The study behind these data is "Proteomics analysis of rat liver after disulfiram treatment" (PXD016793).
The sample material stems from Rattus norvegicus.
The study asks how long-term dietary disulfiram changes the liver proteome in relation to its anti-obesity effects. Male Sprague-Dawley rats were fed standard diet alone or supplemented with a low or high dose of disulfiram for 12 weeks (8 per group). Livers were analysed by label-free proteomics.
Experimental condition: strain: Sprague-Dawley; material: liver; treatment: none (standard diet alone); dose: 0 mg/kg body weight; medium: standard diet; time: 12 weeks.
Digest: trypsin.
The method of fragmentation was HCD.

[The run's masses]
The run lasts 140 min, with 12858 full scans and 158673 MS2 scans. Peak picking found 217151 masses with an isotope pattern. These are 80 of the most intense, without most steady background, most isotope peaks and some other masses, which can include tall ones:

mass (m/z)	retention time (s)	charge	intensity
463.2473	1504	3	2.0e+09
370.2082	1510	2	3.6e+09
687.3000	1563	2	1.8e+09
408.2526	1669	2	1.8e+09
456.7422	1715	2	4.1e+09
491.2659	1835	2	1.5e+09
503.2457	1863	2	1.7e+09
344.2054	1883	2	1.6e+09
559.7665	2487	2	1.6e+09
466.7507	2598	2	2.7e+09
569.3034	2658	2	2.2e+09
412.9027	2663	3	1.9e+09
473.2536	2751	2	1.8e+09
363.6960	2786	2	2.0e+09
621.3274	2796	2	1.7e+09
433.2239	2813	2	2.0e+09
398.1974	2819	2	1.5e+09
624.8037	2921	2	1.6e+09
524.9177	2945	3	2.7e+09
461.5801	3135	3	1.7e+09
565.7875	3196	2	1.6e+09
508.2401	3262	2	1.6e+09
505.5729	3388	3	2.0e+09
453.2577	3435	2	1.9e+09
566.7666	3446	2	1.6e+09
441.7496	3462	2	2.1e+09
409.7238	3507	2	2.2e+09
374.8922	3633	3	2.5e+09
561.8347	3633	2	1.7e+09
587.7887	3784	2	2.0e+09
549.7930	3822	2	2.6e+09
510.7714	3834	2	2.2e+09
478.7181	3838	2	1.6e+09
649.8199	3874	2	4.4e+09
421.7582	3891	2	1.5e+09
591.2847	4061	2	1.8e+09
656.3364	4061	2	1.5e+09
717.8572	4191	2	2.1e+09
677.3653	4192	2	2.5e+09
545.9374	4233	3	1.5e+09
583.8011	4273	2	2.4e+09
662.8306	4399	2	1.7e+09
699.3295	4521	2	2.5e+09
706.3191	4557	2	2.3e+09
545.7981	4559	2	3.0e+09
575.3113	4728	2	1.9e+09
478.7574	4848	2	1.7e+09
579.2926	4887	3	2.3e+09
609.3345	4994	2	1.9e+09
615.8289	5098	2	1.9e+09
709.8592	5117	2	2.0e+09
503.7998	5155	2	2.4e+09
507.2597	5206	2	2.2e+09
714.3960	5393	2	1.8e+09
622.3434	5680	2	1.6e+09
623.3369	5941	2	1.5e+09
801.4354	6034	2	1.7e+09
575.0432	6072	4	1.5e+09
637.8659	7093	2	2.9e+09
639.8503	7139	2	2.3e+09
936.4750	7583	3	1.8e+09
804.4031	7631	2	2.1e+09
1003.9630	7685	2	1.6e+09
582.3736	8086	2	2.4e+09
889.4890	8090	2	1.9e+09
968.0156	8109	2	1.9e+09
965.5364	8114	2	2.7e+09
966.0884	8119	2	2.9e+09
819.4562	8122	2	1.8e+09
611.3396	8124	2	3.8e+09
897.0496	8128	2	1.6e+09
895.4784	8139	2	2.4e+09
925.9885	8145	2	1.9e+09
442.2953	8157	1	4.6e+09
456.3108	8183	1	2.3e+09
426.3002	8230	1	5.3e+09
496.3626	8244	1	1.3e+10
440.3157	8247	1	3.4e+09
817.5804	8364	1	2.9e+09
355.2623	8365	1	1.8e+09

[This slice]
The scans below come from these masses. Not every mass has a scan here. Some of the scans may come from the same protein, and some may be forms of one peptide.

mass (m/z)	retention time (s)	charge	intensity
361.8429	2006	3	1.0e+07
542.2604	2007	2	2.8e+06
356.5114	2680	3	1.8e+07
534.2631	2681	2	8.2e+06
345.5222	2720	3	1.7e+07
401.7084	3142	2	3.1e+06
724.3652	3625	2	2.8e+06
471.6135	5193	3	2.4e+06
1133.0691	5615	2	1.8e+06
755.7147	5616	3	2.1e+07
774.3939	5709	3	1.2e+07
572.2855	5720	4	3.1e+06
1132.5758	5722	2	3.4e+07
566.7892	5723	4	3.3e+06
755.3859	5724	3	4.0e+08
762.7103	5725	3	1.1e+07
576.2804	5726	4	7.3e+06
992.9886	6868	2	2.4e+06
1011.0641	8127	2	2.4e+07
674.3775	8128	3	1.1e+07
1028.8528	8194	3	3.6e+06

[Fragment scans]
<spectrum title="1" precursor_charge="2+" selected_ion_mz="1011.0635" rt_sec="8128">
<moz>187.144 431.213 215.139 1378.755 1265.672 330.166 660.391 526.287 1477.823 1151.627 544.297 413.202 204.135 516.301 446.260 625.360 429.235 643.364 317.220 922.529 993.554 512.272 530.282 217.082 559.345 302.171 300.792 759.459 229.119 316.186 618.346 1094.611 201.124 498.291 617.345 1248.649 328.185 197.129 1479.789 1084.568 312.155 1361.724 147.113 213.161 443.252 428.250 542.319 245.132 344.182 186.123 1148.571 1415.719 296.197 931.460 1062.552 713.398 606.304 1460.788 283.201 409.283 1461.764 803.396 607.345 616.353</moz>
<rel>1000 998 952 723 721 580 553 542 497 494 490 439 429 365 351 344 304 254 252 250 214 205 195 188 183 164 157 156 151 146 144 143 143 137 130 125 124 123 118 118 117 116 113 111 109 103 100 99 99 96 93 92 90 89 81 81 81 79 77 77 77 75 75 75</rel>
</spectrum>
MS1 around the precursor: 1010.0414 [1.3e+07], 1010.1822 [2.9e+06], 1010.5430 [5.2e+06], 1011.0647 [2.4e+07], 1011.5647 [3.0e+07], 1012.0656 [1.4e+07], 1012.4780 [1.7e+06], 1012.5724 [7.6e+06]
Peptide candidates:
  TITDIVLNGTAYVTIEIGK (0.99)
Annotation: y1 at 147.113, y2-H2O at 186.123, a2 at 187.144, b2-H2O at 197.129, VT internal at 201.124, y2 at 204.135, IV internal at 213.161, b2 at 215.139, TD internal at 217.082, DI internal at 229.119, ITD-H2O internal at 312.155, b3 at 316.186, y3 at 317.220, DIV internal at 328.185, ITD internal at 330.166, TIE internal at 344.182, b4-H2O at 413.202, y4-H2O at 428.250, y4-NH3 at 429.235, b4 at 431.213, ITDI internal at 443.252, y4 at 446.260, a5 at 516.301, b5-H2O at 526.287, y5-NH3 at 542.319, b5 at 544.297, y5 at 559.345, b6-H2O at 625.360, b6 at 643.364, y6 at 660.391, y7 at 759.459, y8 at 922.529, y9 at 993.554, y10 at 1094.611, y11 at 1151.627, y12-NH3 at 1248.649, y12 at 1265.672, b13 at 1361.724, y13 at 1378.755, y14-NH3 at 1460.788, y14 at 1477.823

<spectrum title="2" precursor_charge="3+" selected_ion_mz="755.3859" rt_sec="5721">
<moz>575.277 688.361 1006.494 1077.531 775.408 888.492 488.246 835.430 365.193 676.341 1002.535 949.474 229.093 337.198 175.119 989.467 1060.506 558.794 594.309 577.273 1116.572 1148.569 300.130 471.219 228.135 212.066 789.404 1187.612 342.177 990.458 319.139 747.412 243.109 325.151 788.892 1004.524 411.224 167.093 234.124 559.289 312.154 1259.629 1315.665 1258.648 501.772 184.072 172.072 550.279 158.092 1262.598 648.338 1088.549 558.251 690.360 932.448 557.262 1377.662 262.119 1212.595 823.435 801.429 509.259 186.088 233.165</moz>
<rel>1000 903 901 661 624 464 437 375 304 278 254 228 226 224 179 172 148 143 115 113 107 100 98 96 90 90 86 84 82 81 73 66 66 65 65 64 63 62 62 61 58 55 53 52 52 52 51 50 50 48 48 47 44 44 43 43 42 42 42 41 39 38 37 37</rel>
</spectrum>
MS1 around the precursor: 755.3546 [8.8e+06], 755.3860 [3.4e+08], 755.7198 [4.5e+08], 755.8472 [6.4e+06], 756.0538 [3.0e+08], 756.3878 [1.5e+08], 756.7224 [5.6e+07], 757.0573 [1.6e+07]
Peptide candidates:
  VAGHPDVVINNAAGNFISPSER (0.99)
Annotation: y1-NH3 at 158.092, GN internal at 172.072, y1 at 175.119, NA internal at 186.088, b3 at 228.135, NN internal at 229.093, NF-CO internal at 234.124, AGN internal at 243.109, NF internal at 262.119, NNA internal at 300.130, PDV internal at 312.154, GNF internal at 319.139, a4 at 337.198, INN internal at 342.177, b4 at 365.193, PDVV internal at 411.224, y4-NH3 at 471.219, y4 at 488.246, b10^2 at 501.772, b11-NH3^2 at 550.279, y5-H2O at 557.262, y5-NH3 at 558.251, b11^2 at 558.794, y5 at 575.277, b6 at 577.273, b12^2 at 594.309, b7 at 676.341, y6 at 688.361, a8 at 747.412, b8 at 775.408, b16^2 at 788.892, y7 at 835.430, b9 at 888.492, y8-NH3 at 932.448, y8 at 949.474, y9-NH3 at 989.467, b10 at 1002.535, y9 at 1006.494, y10-NH3 at 1060.506, y10 at 1077.531, b11 at 1116.572, y11 at 1148.569, b12 at 1187.612, b13 at 1258.648, b14 at 1315.665

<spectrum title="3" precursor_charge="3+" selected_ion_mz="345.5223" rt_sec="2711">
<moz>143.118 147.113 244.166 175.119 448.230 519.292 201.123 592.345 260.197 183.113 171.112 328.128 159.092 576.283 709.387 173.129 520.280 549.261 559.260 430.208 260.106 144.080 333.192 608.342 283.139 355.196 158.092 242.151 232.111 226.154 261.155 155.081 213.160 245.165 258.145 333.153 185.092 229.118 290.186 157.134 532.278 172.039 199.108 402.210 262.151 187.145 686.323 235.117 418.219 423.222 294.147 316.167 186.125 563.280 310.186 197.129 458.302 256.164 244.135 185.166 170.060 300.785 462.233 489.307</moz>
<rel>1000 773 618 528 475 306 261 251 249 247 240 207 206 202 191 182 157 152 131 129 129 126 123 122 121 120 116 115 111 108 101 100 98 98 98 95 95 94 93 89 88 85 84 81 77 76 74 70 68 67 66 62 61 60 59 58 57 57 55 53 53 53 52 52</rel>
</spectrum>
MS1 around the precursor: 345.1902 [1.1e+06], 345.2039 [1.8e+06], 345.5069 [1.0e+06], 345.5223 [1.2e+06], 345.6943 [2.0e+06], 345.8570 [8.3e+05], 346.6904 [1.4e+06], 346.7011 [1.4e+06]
Peptide candidates:
  LDPTGKFEK (0.99)
Annotation: y1 at 147.113, a2 at 201.123, b2 at 229.118, y2-H2O at 258.145, y6^2 at 355.196, y3 at 423.222, y5 at 608.342, y6 at 709.387

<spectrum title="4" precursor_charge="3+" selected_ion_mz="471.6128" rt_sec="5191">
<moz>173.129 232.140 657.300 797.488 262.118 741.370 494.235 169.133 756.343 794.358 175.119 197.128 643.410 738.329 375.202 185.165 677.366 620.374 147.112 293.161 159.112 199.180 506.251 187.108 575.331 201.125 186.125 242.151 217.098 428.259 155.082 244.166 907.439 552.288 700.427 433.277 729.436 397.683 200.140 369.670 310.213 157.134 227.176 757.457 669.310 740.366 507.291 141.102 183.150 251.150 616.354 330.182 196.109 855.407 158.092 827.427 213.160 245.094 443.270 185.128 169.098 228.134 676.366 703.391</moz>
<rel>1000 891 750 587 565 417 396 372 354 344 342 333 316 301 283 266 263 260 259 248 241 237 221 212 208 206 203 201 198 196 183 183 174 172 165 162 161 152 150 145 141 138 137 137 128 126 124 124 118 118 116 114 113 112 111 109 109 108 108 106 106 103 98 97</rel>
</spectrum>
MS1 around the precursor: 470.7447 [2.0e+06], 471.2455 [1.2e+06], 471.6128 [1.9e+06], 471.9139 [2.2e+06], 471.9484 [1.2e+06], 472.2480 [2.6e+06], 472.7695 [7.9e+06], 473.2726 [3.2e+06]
Peptide candidates:
  FNIIQPGPIK[+57.0215]TK (0.65)
  FNIIQPGPIKTK[+57.0215] (0.10)
  another sequence or form (0.25)
Annotation for the leading candidate: y1 at 147.112, b2-NH3 at 245.094, b2 at 262.118, b3 at 375.202, y3 at 433.277, y5 at 643.410, y6 at 700.427, y7 at 797.488

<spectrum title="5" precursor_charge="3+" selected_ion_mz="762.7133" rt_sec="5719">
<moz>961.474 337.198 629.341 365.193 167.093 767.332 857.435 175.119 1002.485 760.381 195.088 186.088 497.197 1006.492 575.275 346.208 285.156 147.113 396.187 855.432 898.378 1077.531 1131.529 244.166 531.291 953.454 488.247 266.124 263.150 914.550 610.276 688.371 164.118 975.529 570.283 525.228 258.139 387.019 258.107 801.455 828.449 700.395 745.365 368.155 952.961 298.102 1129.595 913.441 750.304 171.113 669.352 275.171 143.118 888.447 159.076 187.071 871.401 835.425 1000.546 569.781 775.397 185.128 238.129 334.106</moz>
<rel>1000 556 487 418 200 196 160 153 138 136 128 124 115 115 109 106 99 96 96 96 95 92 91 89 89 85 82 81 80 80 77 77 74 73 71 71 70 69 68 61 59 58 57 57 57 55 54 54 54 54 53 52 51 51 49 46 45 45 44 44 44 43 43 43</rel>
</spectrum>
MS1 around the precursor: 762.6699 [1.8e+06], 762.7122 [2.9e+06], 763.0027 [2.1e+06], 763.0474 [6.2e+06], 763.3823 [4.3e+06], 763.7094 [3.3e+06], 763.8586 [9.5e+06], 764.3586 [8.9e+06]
Relative to scan 2, this peptide measures about 21.98 Da heavier. Recurring here: that scan's b4, y1, y4, y5, y6, y7, y9 and y10. Moved by the same mass, divided by the ion's charge: that scan's b11^2 to 569.781.
Peptide candidates:
  VAGHPDVVINNAAGNFISPSER with a sodium ion in place of a proton (+21.982 Da); the site is not settled (0.90)
Annotation: a2 at 143.118, b2 at 171.113, y1 at 175.119, AGH internal at 266.124, a4 at 337.198, b4 at 365.193, y4 at 488.247, b11^2 at 569.781, y5 at 575.275, y6 at 688.371, y14^2 at 745.365, y7 at 835.425, y18-NH3^2 at 952.961, y18^2 at 961.474, y9 at 1006.492, y10 at 1077.531, y11-NH3 at 1131.529

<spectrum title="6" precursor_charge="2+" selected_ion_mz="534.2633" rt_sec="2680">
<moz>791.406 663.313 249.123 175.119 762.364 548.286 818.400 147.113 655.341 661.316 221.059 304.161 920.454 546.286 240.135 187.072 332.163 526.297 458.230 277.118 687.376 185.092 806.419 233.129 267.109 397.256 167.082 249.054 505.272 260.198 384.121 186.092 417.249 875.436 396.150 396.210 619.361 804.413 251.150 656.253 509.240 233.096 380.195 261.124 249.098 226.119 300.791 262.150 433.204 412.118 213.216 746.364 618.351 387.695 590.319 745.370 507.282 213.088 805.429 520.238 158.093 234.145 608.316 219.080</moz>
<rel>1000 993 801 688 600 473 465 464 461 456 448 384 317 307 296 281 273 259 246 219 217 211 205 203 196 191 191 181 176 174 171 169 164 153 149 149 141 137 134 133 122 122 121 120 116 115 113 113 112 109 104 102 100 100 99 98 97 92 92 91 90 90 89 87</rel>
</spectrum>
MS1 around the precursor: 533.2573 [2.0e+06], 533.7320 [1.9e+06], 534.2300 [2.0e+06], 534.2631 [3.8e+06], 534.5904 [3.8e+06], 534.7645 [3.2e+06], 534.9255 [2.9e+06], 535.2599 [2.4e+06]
Peptide candidates:
  FEKDMIER (0.99)
Annotation: y1-NH3 at 158.093, y1 at 175.119, a2 at 249.123, b2 at 277.118, y2 at 304.161, y5^2 at 332.163, y6-NH3^2 at 387.695, y6^2 at 396.210, y3 at 417.249, b4 at 520.238, y4 at 548.286, y5 at 663.313, b6-H2O at 746.364, y6 at 791.406, y7 at 920.454

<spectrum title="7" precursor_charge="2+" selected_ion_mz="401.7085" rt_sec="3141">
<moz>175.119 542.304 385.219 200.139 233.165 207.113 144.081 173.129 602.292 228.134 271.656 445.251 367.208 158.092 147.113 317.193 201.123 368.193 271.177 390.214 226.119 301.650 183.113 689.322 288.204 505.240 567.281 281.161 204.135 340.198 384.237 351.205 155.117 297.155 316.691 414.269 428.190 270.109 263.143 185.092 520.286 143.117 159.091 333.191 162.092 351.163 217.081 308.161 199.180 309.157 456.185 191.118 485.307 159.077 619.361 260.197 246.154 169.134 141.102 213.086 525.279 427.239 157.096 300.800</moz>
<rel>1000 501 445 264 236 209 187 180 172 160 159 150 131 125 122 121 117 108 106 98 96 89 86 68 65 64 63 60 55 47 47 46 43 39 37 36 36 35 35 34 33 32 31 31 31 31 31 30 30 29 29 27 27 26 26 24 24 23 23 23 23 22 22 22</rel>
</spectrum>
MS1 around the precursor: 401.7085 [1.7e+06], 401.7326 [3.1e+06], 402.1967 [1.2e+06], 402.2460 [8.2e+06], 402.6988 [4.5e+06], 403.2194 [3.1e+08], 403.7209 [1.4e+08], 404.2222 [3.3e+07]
Peptide candidates:
  LSPN[+0.9840]GWK (0.99)
Annotation: y1 at 147.113, Imm-W at 159.091, a2 at 173.129, b2-H2O at 183.113, b2 at 201.123, y5^2 at 301.650, y2 at 333.191, y3 at 390.214, y4 at 505.240, y5 at 602.292, y6 at 689.322

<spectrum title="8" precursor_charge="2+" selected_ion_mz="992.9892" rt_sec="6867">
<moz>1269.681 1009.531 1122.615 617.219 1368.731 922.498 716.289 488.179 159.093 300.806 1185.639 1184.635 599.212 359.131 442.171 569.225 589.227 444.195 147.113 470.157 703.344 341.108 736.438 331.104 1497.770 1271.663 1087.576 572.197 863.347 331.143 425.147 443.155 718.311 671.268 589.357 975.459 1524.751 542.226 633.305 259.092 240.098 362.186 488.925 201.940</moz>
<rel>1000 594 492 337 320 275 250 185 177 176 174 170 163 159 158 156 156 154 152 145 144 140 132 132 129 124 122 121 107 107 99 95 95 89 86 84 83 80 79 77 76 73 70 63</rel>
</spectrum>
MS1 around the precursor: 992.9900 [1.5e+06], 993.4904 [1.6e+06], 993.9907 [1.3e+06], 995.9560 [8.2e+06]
Peptide candidates:
  FD[-18.0106]GGEEVFLSGEFNSLKK (0.80)
  FDGGE[-18.0106]EVFLSGEFNSLKK (0.05)
  another sequence or form (0.15)
Annotation for the leading candidate: y1 at 147.113, EE internal at 259.092, D[-18.0106]GGE internal at 341.108, b4 at 359.131, b5 at 488.179, a6 at 589.227, y5 at 589.357, b6-H2O at 599.212, b6 at 617.219, b7 at 716.289, y6 at 736.438, b8 at 863.347, y8 at 922.498, y9 at 1009.531, y10 at 1122.615, y11 at 1269.681, y12 at 1368.731, y13 at 1497.770

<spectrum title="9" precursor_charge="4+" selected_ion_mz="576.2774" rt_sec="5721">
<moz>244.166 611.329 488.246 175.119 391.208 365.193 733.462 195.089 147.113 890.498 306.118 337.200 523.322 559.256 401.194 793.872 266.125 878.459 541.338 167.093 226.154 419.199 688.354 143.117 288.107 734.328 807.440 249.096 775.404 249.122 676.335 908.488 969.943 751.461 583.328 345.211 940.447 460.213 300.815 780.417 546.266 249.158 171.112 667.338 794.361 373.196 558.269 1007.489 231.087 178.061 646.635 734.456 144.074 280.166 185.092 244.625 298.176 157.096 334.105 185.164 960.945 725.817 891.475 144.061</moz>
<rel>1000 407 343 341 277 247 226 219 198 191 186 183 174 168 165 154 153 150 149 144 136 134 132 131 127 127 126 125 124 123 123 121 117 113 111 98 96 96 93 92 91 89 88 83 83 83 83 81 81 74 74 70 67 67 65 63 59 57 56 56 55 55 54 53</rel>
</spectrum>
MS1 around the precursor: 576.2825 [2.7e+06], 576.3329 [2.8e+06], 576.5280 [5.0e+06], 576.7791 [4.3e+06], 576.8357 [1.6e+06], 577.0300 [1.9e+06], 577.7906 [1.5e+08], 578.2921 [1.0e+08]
Peptide candidates: unassigned

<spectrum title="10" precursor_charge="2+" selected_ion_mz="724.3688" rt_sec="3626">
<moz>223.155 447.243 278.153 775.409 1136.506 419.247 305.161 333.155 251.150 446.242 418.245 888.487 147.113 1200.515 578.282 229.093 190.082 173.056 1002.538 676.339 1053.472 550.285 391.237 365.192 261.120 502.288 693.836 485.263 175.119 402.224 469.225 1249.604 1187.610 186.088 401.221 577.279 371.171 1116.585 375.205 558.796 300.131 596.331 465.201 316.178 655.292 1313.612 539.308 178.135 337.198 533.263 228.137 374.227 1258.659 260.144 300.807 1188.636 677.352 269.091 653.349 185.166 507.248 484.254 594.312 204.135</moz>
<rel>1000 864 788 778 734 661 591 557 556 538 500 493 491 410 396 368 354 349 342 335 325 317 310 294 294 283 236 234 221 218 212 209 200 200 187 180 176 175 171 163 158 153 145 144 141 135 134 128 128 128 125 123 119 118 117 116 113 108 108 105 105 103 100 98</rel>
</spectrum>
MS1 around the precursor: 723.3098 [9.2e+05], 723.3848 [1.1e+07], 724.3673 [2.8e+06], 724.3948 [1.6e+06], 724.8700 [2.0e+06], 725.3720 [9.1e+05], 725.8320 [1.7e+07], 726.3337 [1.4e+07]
Against scan 2, this peptide measures about 816.41 Da lighter. Recurring here: that scan's b8, b9, b10, b11, b11^2, b12, b12^2 and b13. Shifted by that mass: scan 2's y9 to 190.082 (y2 here), y10 to 261.120 (y3 here).
Peptide candidates:
  VAGHPDVVINNAAGN (0.99)
Annotation: y2-NH3 at 173.056, y2 at 190.082, b3 at 228.137, y3 at 261.120, NNA internal at 300.131, a4 at 337.198, b4 at 365.192, NNAA internal at 371.171, b11-NH3^2 at 550.285, b11^2 at 558.796, b6 at 577.279, b12^2 at 594.312, b7 at 676.339, b8 at 775.409, b9 at 888.487, b10 at 1002.538, b11 at 1116.585, b12 at 1187.610, b13 at 1258.659

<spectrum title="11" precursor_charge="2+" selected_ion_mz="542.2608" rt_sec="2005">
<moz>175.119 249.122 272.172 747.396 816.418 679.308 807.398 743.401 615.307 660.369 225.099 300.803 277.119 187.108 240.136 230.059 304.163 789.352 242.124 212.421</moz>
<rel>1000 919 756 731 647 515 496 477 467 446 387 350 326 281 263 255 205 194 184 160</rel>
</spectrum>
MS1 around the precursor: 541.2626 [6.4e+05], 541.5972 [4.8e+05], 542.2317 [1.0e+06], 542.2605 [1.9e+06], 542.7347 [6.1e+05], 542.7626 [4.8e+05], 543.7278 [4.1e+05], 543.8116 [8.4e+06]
Relative to scan 6, this peptide measures about 16.00 Da heavier. The peaks in common include that scan's b2, y1 and y2. Moved by the same mass: scan 6's y5 to 679.308, y6 to 807.398.
Peptide candidates:
  FEKDM[+15.9949]IER (0.99)
Annotation: y1 at 175.119, a2 at 249.122, b2 at 277.119, y2 at 304.163, y5-CH4SO at 615.307, y5 at 679.308, y6-CH4SO at 743.401, y6 at 807.398

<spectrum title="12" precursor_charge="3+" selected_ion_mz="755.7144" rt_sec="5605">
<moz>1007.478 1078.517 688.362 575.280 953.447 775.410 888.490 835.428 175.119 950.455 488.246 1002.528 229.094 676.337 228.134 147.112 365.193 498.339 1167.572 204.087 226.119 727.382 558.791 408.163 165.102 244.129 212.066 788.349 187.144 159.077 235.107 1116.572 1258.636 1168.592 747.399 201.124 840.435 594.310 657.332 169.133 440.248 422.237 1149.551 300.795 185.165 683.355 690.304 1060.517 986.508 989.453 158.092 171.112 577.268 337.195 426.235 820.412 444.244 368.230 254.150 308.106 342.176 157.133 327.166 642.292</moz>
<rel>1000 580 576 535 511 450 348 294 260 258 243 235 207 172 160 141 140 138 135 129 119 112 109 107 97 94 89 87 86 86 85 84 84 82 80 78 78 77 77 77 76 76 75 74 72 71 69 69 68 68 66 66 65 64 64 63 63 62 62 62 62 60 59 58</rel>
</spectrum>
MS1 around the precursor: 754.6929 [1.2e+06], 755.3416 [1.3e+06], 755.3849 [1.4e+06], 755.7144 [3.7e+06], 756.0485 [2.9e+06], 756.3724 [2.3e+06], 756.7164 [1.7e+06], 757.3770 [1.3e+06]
Compared with scan 2, the neutral mass is about 0.99 Da heavier. Recurring here: that scan's b11^2, b12^2, b13, y1, y4, y5, y6 and y7. Shifted by that mass: that scan's y8 to 950.455, y9 to 1007.478, y10 to 1078.517, y11 to 1149.551.
Peptide candidates:
  VAGHPDVVINNAAGN[+0.9840]FISPSER (0.99)
Annotation: y1-NH3 at 158.092, b2 at 171.112, y1 at 175.119, IS internal at 201.124, b3 at 228.134, NN internal at 229.094, a4 at 337.195, INN internal at 342.176, b4 at 365.193, y4 at 488.246, b11^2 at 558.791, y5 at 575.280, b6 at 577.268, b12^2 at 594.310, b7 at 676.337, y6 at 688.362, b8 at 775.410, y7 at 835.428, b9 at 888.490, y8 at 950.455, y9-H2O at 989.453, b10 at 1002.528, y9 at 1007.478, y10-H2O at 1060.517, y10 at 1078.517, b11 at 1116.572, y11 at 1149.551, b13 at 1258.636

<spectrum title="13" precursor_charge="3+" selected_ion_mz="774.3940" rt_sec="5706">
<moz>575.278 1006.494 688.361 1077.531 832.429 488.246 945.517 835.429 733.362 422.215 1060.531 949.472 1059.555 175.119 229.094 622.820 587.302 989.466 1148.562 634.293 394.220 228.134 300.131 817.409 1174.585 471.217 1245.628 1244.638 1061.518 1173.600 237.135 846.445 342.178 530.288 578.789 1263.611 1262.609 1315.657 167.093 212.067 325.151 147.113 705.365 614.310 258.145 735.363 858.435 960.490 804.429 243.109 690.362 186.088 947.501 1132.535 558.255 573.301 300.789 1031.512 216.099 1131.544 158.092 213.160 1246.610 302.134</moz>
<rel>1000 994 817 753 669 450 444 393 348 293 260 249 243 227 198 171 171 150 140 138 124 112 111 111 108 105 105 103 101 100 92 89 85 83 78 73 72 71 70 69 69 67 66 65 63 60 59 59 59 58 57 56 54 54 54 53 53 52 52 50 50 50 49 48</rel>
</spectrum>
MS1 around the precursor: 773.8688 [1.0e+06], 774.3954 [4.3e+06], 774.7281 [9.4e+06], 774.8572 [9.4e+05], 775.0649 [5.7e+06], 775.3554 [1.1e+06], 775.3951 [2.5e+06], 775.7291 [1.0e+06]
Relative to scan 2, this peptide measures about 57.02 Da heavier. Shared peaks include scan 2's y4, y5, y6, y7, y8, y9, y10 and y11. Shifted by that mass: that scan's b4 to 422.215, b6 to 634.293, b7 to 733.362, b8 to 832.429, b9 to 945.517.
Peptide candidates:
  VAGH[+57.0215]PDVVINNAAGNFISPSER (0.60)
  [+57.0215]-VAGHPDVVINNAAGNFISPSER (0.10)
  another sequence or form (0.30)
Annotation for the leading candidate: y1-NH3 at 158.092, y1 at 175.119, NA internal at 186.088, VI internal at 213.160, b3 at 228.134, NN internal at 229.094, AGN internal at 243.109, NNA internal at 300.131, INN internal at 342.178, a4 at 394.220, b4 at 422.215, y4-NH3 at 471.217, y4 at 488.246, b10^2 at 530.288, y5-NH3 at 558.255, y5 at 575.278, b11-NH3^2 at 578.789, b11^2 at 587.302, b12-NH3^2 at 614.310, b12^2 at 622.820, b6 at 634.293, y6 at 688.361, a7 at 705.365, b7 at 733.362, b15-NH3^2 at 735.363, b16^2 at 817.409, b8 at 832.429, y7 at 835.429, b9 at 945.517, y8 at 949.472, y9-NH3 at 989.466, y9 at 1006.494, b10 at 1059.555, y10 at 1077.531, y11-NH3 at 1131.544, y11 at 1148.562, b11 at 1173.600, b12 at 1244.638, y12 at 1262.609, y12 iso1 at 1263.611

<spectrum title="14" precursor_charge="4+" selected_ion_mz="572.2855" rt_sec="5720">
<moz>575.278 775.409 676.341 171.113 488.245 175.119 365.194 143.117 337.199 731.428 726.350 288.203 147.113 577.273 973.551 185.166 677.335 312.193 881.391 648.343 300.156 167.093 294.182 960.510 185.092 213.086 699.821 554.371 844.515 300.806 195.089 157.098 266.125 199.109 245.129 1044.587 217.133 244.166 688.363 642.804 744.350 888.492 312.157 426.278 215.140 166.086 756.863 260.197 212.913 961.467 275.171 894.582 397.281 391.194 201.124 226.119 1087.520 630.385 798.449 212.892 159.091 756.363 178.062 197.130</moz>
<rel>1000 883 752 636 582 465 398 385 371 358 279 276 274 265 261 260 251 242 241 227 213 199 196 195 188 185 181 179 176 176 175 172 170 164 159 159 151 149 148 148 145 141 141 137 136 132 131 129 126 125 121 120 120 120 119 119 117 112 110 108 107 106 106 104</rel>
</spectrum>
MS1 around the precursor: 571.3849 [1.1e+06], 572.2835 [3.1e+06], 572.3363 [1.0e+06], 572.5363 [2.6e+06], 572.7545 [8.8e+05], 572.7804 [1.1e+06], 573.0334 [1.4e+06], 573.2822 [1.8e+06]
Peptide candidates: unassigned

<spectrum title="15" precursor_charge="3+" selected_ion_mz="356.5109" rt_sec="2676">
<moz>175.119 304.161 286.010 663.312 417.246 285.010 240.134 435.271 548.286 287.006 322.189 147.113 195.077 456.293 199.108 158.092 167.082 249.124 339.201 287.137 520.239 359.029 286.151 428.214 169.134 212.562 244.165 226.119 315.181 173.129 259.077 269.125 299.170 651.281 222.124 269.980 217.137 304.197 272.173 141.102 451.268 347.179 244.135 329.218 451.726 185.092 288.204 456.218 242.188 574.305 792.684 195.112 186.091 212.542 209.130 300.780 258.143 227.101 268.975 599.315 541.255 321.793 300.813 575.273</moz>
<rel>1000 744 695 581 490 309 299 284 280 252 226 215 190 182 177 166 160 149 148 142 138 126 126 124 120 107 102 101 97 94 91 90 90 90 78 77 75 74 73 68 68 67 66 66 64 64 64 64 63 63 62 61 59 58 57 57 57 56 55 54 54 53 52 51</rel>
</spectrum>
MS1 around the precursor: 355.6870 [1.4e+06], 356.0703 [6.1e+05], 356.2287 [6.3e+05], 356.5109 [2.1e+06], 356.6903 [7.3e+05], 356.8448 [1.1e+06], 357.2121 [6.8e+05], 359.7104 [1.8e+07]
The same neutral mass as scan 6, in a different charge state and at about the same time. Recurring here: scan 6's b4, y1, y2, y3, y4 and y5.
Peptide candidates:
  FEKDMIER (0.99)
Annotation: y1-NH3 at 158.092, y1 at 175.119, EK-H2O internal at 240.134, a2 at 249.124, EK internal at 258.143, y2-H2O at 286.151, y2-NH3 at 287.137, y2 at 304.161, y3 at 417.246, y7-H2O^2 at 451.726, b4 at 520.239, y4 at 548.286, b5 at 651.281, y5 at 663.312

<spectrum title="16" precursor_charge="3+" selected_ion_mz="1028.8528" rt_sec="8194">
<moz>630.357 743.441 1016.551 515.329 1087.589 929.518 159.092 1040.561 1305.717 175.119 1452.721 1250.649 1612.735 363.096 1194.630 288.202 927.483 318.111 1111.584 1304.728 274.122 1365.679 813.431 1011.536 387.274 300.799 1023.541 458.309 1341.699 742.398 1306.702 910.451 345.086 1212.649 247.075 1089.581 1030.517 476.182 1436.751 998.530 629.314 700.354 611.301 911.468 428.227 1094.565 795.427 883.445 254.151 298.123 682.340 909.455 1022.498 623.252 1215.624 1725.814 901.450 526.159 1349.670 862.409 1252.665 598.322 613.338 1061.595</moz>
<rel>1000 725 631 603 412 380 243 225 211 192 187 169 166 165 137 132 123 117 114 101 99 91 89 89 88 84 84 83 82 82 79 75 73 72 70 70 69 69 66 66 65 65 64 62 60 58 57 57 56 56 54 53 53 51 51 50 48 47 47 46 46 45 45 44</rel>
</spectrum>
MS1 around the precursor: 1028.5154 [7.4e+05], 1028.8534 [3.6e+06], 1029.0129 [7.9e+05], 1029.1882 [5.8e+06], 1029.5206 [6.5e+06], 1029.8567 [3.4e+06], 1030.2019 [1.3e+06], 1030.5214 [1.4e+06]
Peptide candidates:
  LGTVEELANLATFLC[+57.0215]SDYASWIN[+0.9840]GAVIR (0.99)
Annotation: Imm-W at 159.092, y1 at 175.119, b3-H2O at 254.151, LC[+57.0215] internal at 274.122, y2 at 288.202, C[+57.0215]SD-H2O internal at 345.086, C[+57.0215]SD internal at 363.096, y3 at 387.274, y4 at 458.309, LC[+57.0215]SD internal at 476.182, y5 at 515.329, C[+57.0215]SDY internal at 526.159, b6-H2O at 611.301, y6-NH3 at 613.338, b6 at 629.314, y6 at 630.357, b7 at 742.398, y7 at 743.441, b8-H2O at 795.427, b8 at 813.431, b9-NH3 at 910.451, b9 at 927.483, y8 at 929.518, y9-H2O at 998.530, y9 at 1016.551, b10-NH3 at 1023.541, b10 at 1040.561, y10 at 1087.589, b11-NH3 at 1094.565, b12-H2O at 1194.630, b12 at 1212.649, y11 at 1250.649, b13-H2O at 1341.699, y12 at 1365.679, y13 at 1452.721, y14 at 1612.735, y15 at 1725.814

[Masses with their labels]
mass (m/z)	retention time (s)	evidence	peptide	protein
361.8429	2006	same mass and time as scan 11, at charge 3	FEKDM[+15.9949]IER	Decr1
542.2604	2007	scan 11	FEKDM[+15.9949]IER	Decr1
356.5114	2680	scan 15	FEKDMIER	Decr1
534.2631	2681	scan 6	FEKDMIER	Decr1
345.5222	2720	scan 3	LDPTGKFEK	Decr1
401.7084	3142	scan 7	LSPN[+0.9840]GWK	Decr1
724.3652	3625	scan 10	VAGHPDVVINNAAGN	Decr1
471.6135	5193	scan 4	FNIIQPGPIK[+57.0215]TK (uncertain)	Decr1, if the peptide is right
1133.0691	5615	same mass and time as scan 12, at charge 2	VAGHPDVVINNAAGN[+0.9840]FISPSER	Decr1
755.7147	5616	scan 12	VAGHPDVVINNAAGN[+0.9840]FISPSER	Decr1
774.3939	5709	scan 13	VAGH[+57.0215]PDVVINNAAGNFISPSER (uncertain)	Decr1, if the peptide is right
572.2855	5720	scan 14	unlabelled	-
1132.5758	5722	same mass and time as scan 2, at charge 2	VAGHPDVVINNAAGNFISPSER	Decr1
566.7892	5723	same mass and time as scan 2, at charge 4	VAGHPDVVINNAAGNFISPSER	Decr1
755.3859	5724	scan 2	VAGHPDVVINNAAGNFISPSER	Decr1
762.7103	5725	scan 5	VAGHPDVVINNAAGNFISPSER and a sodium ion in place of a proton (+21.982 Da), position not fixed by the fragments	Decr1
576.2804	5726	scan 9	unlabelled	-
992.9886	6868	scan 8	FD[-18.0106]GGEEVFLSGEFNSLKK (site uncertain)	Decr1
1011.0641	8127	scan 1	TITDIVLNGTAYVTIEIGK	Decr1
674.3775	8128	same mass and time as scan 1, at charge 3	TITDIVLNGTAYVTIEIGK	Decr1
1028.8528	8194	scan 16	LGTVEELANLATFLC[+57.0215]SDYASWIN[+0.9840]GAVIR	Decr1

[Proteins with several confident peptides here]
- Scans 1, 2, 3, 5, 6, 7, 8, 10, 11, 12, 15 and 16: 8 peptides of 2,4-dienoyl-CoA reductase [(3E)-enoyl-CoA-producing], mitochondrial (Decr1, Q64591). These scans cover residues 134-181, 252-265 and 271-316 of its 335 residues. Scans 4 and 13 may belong here too.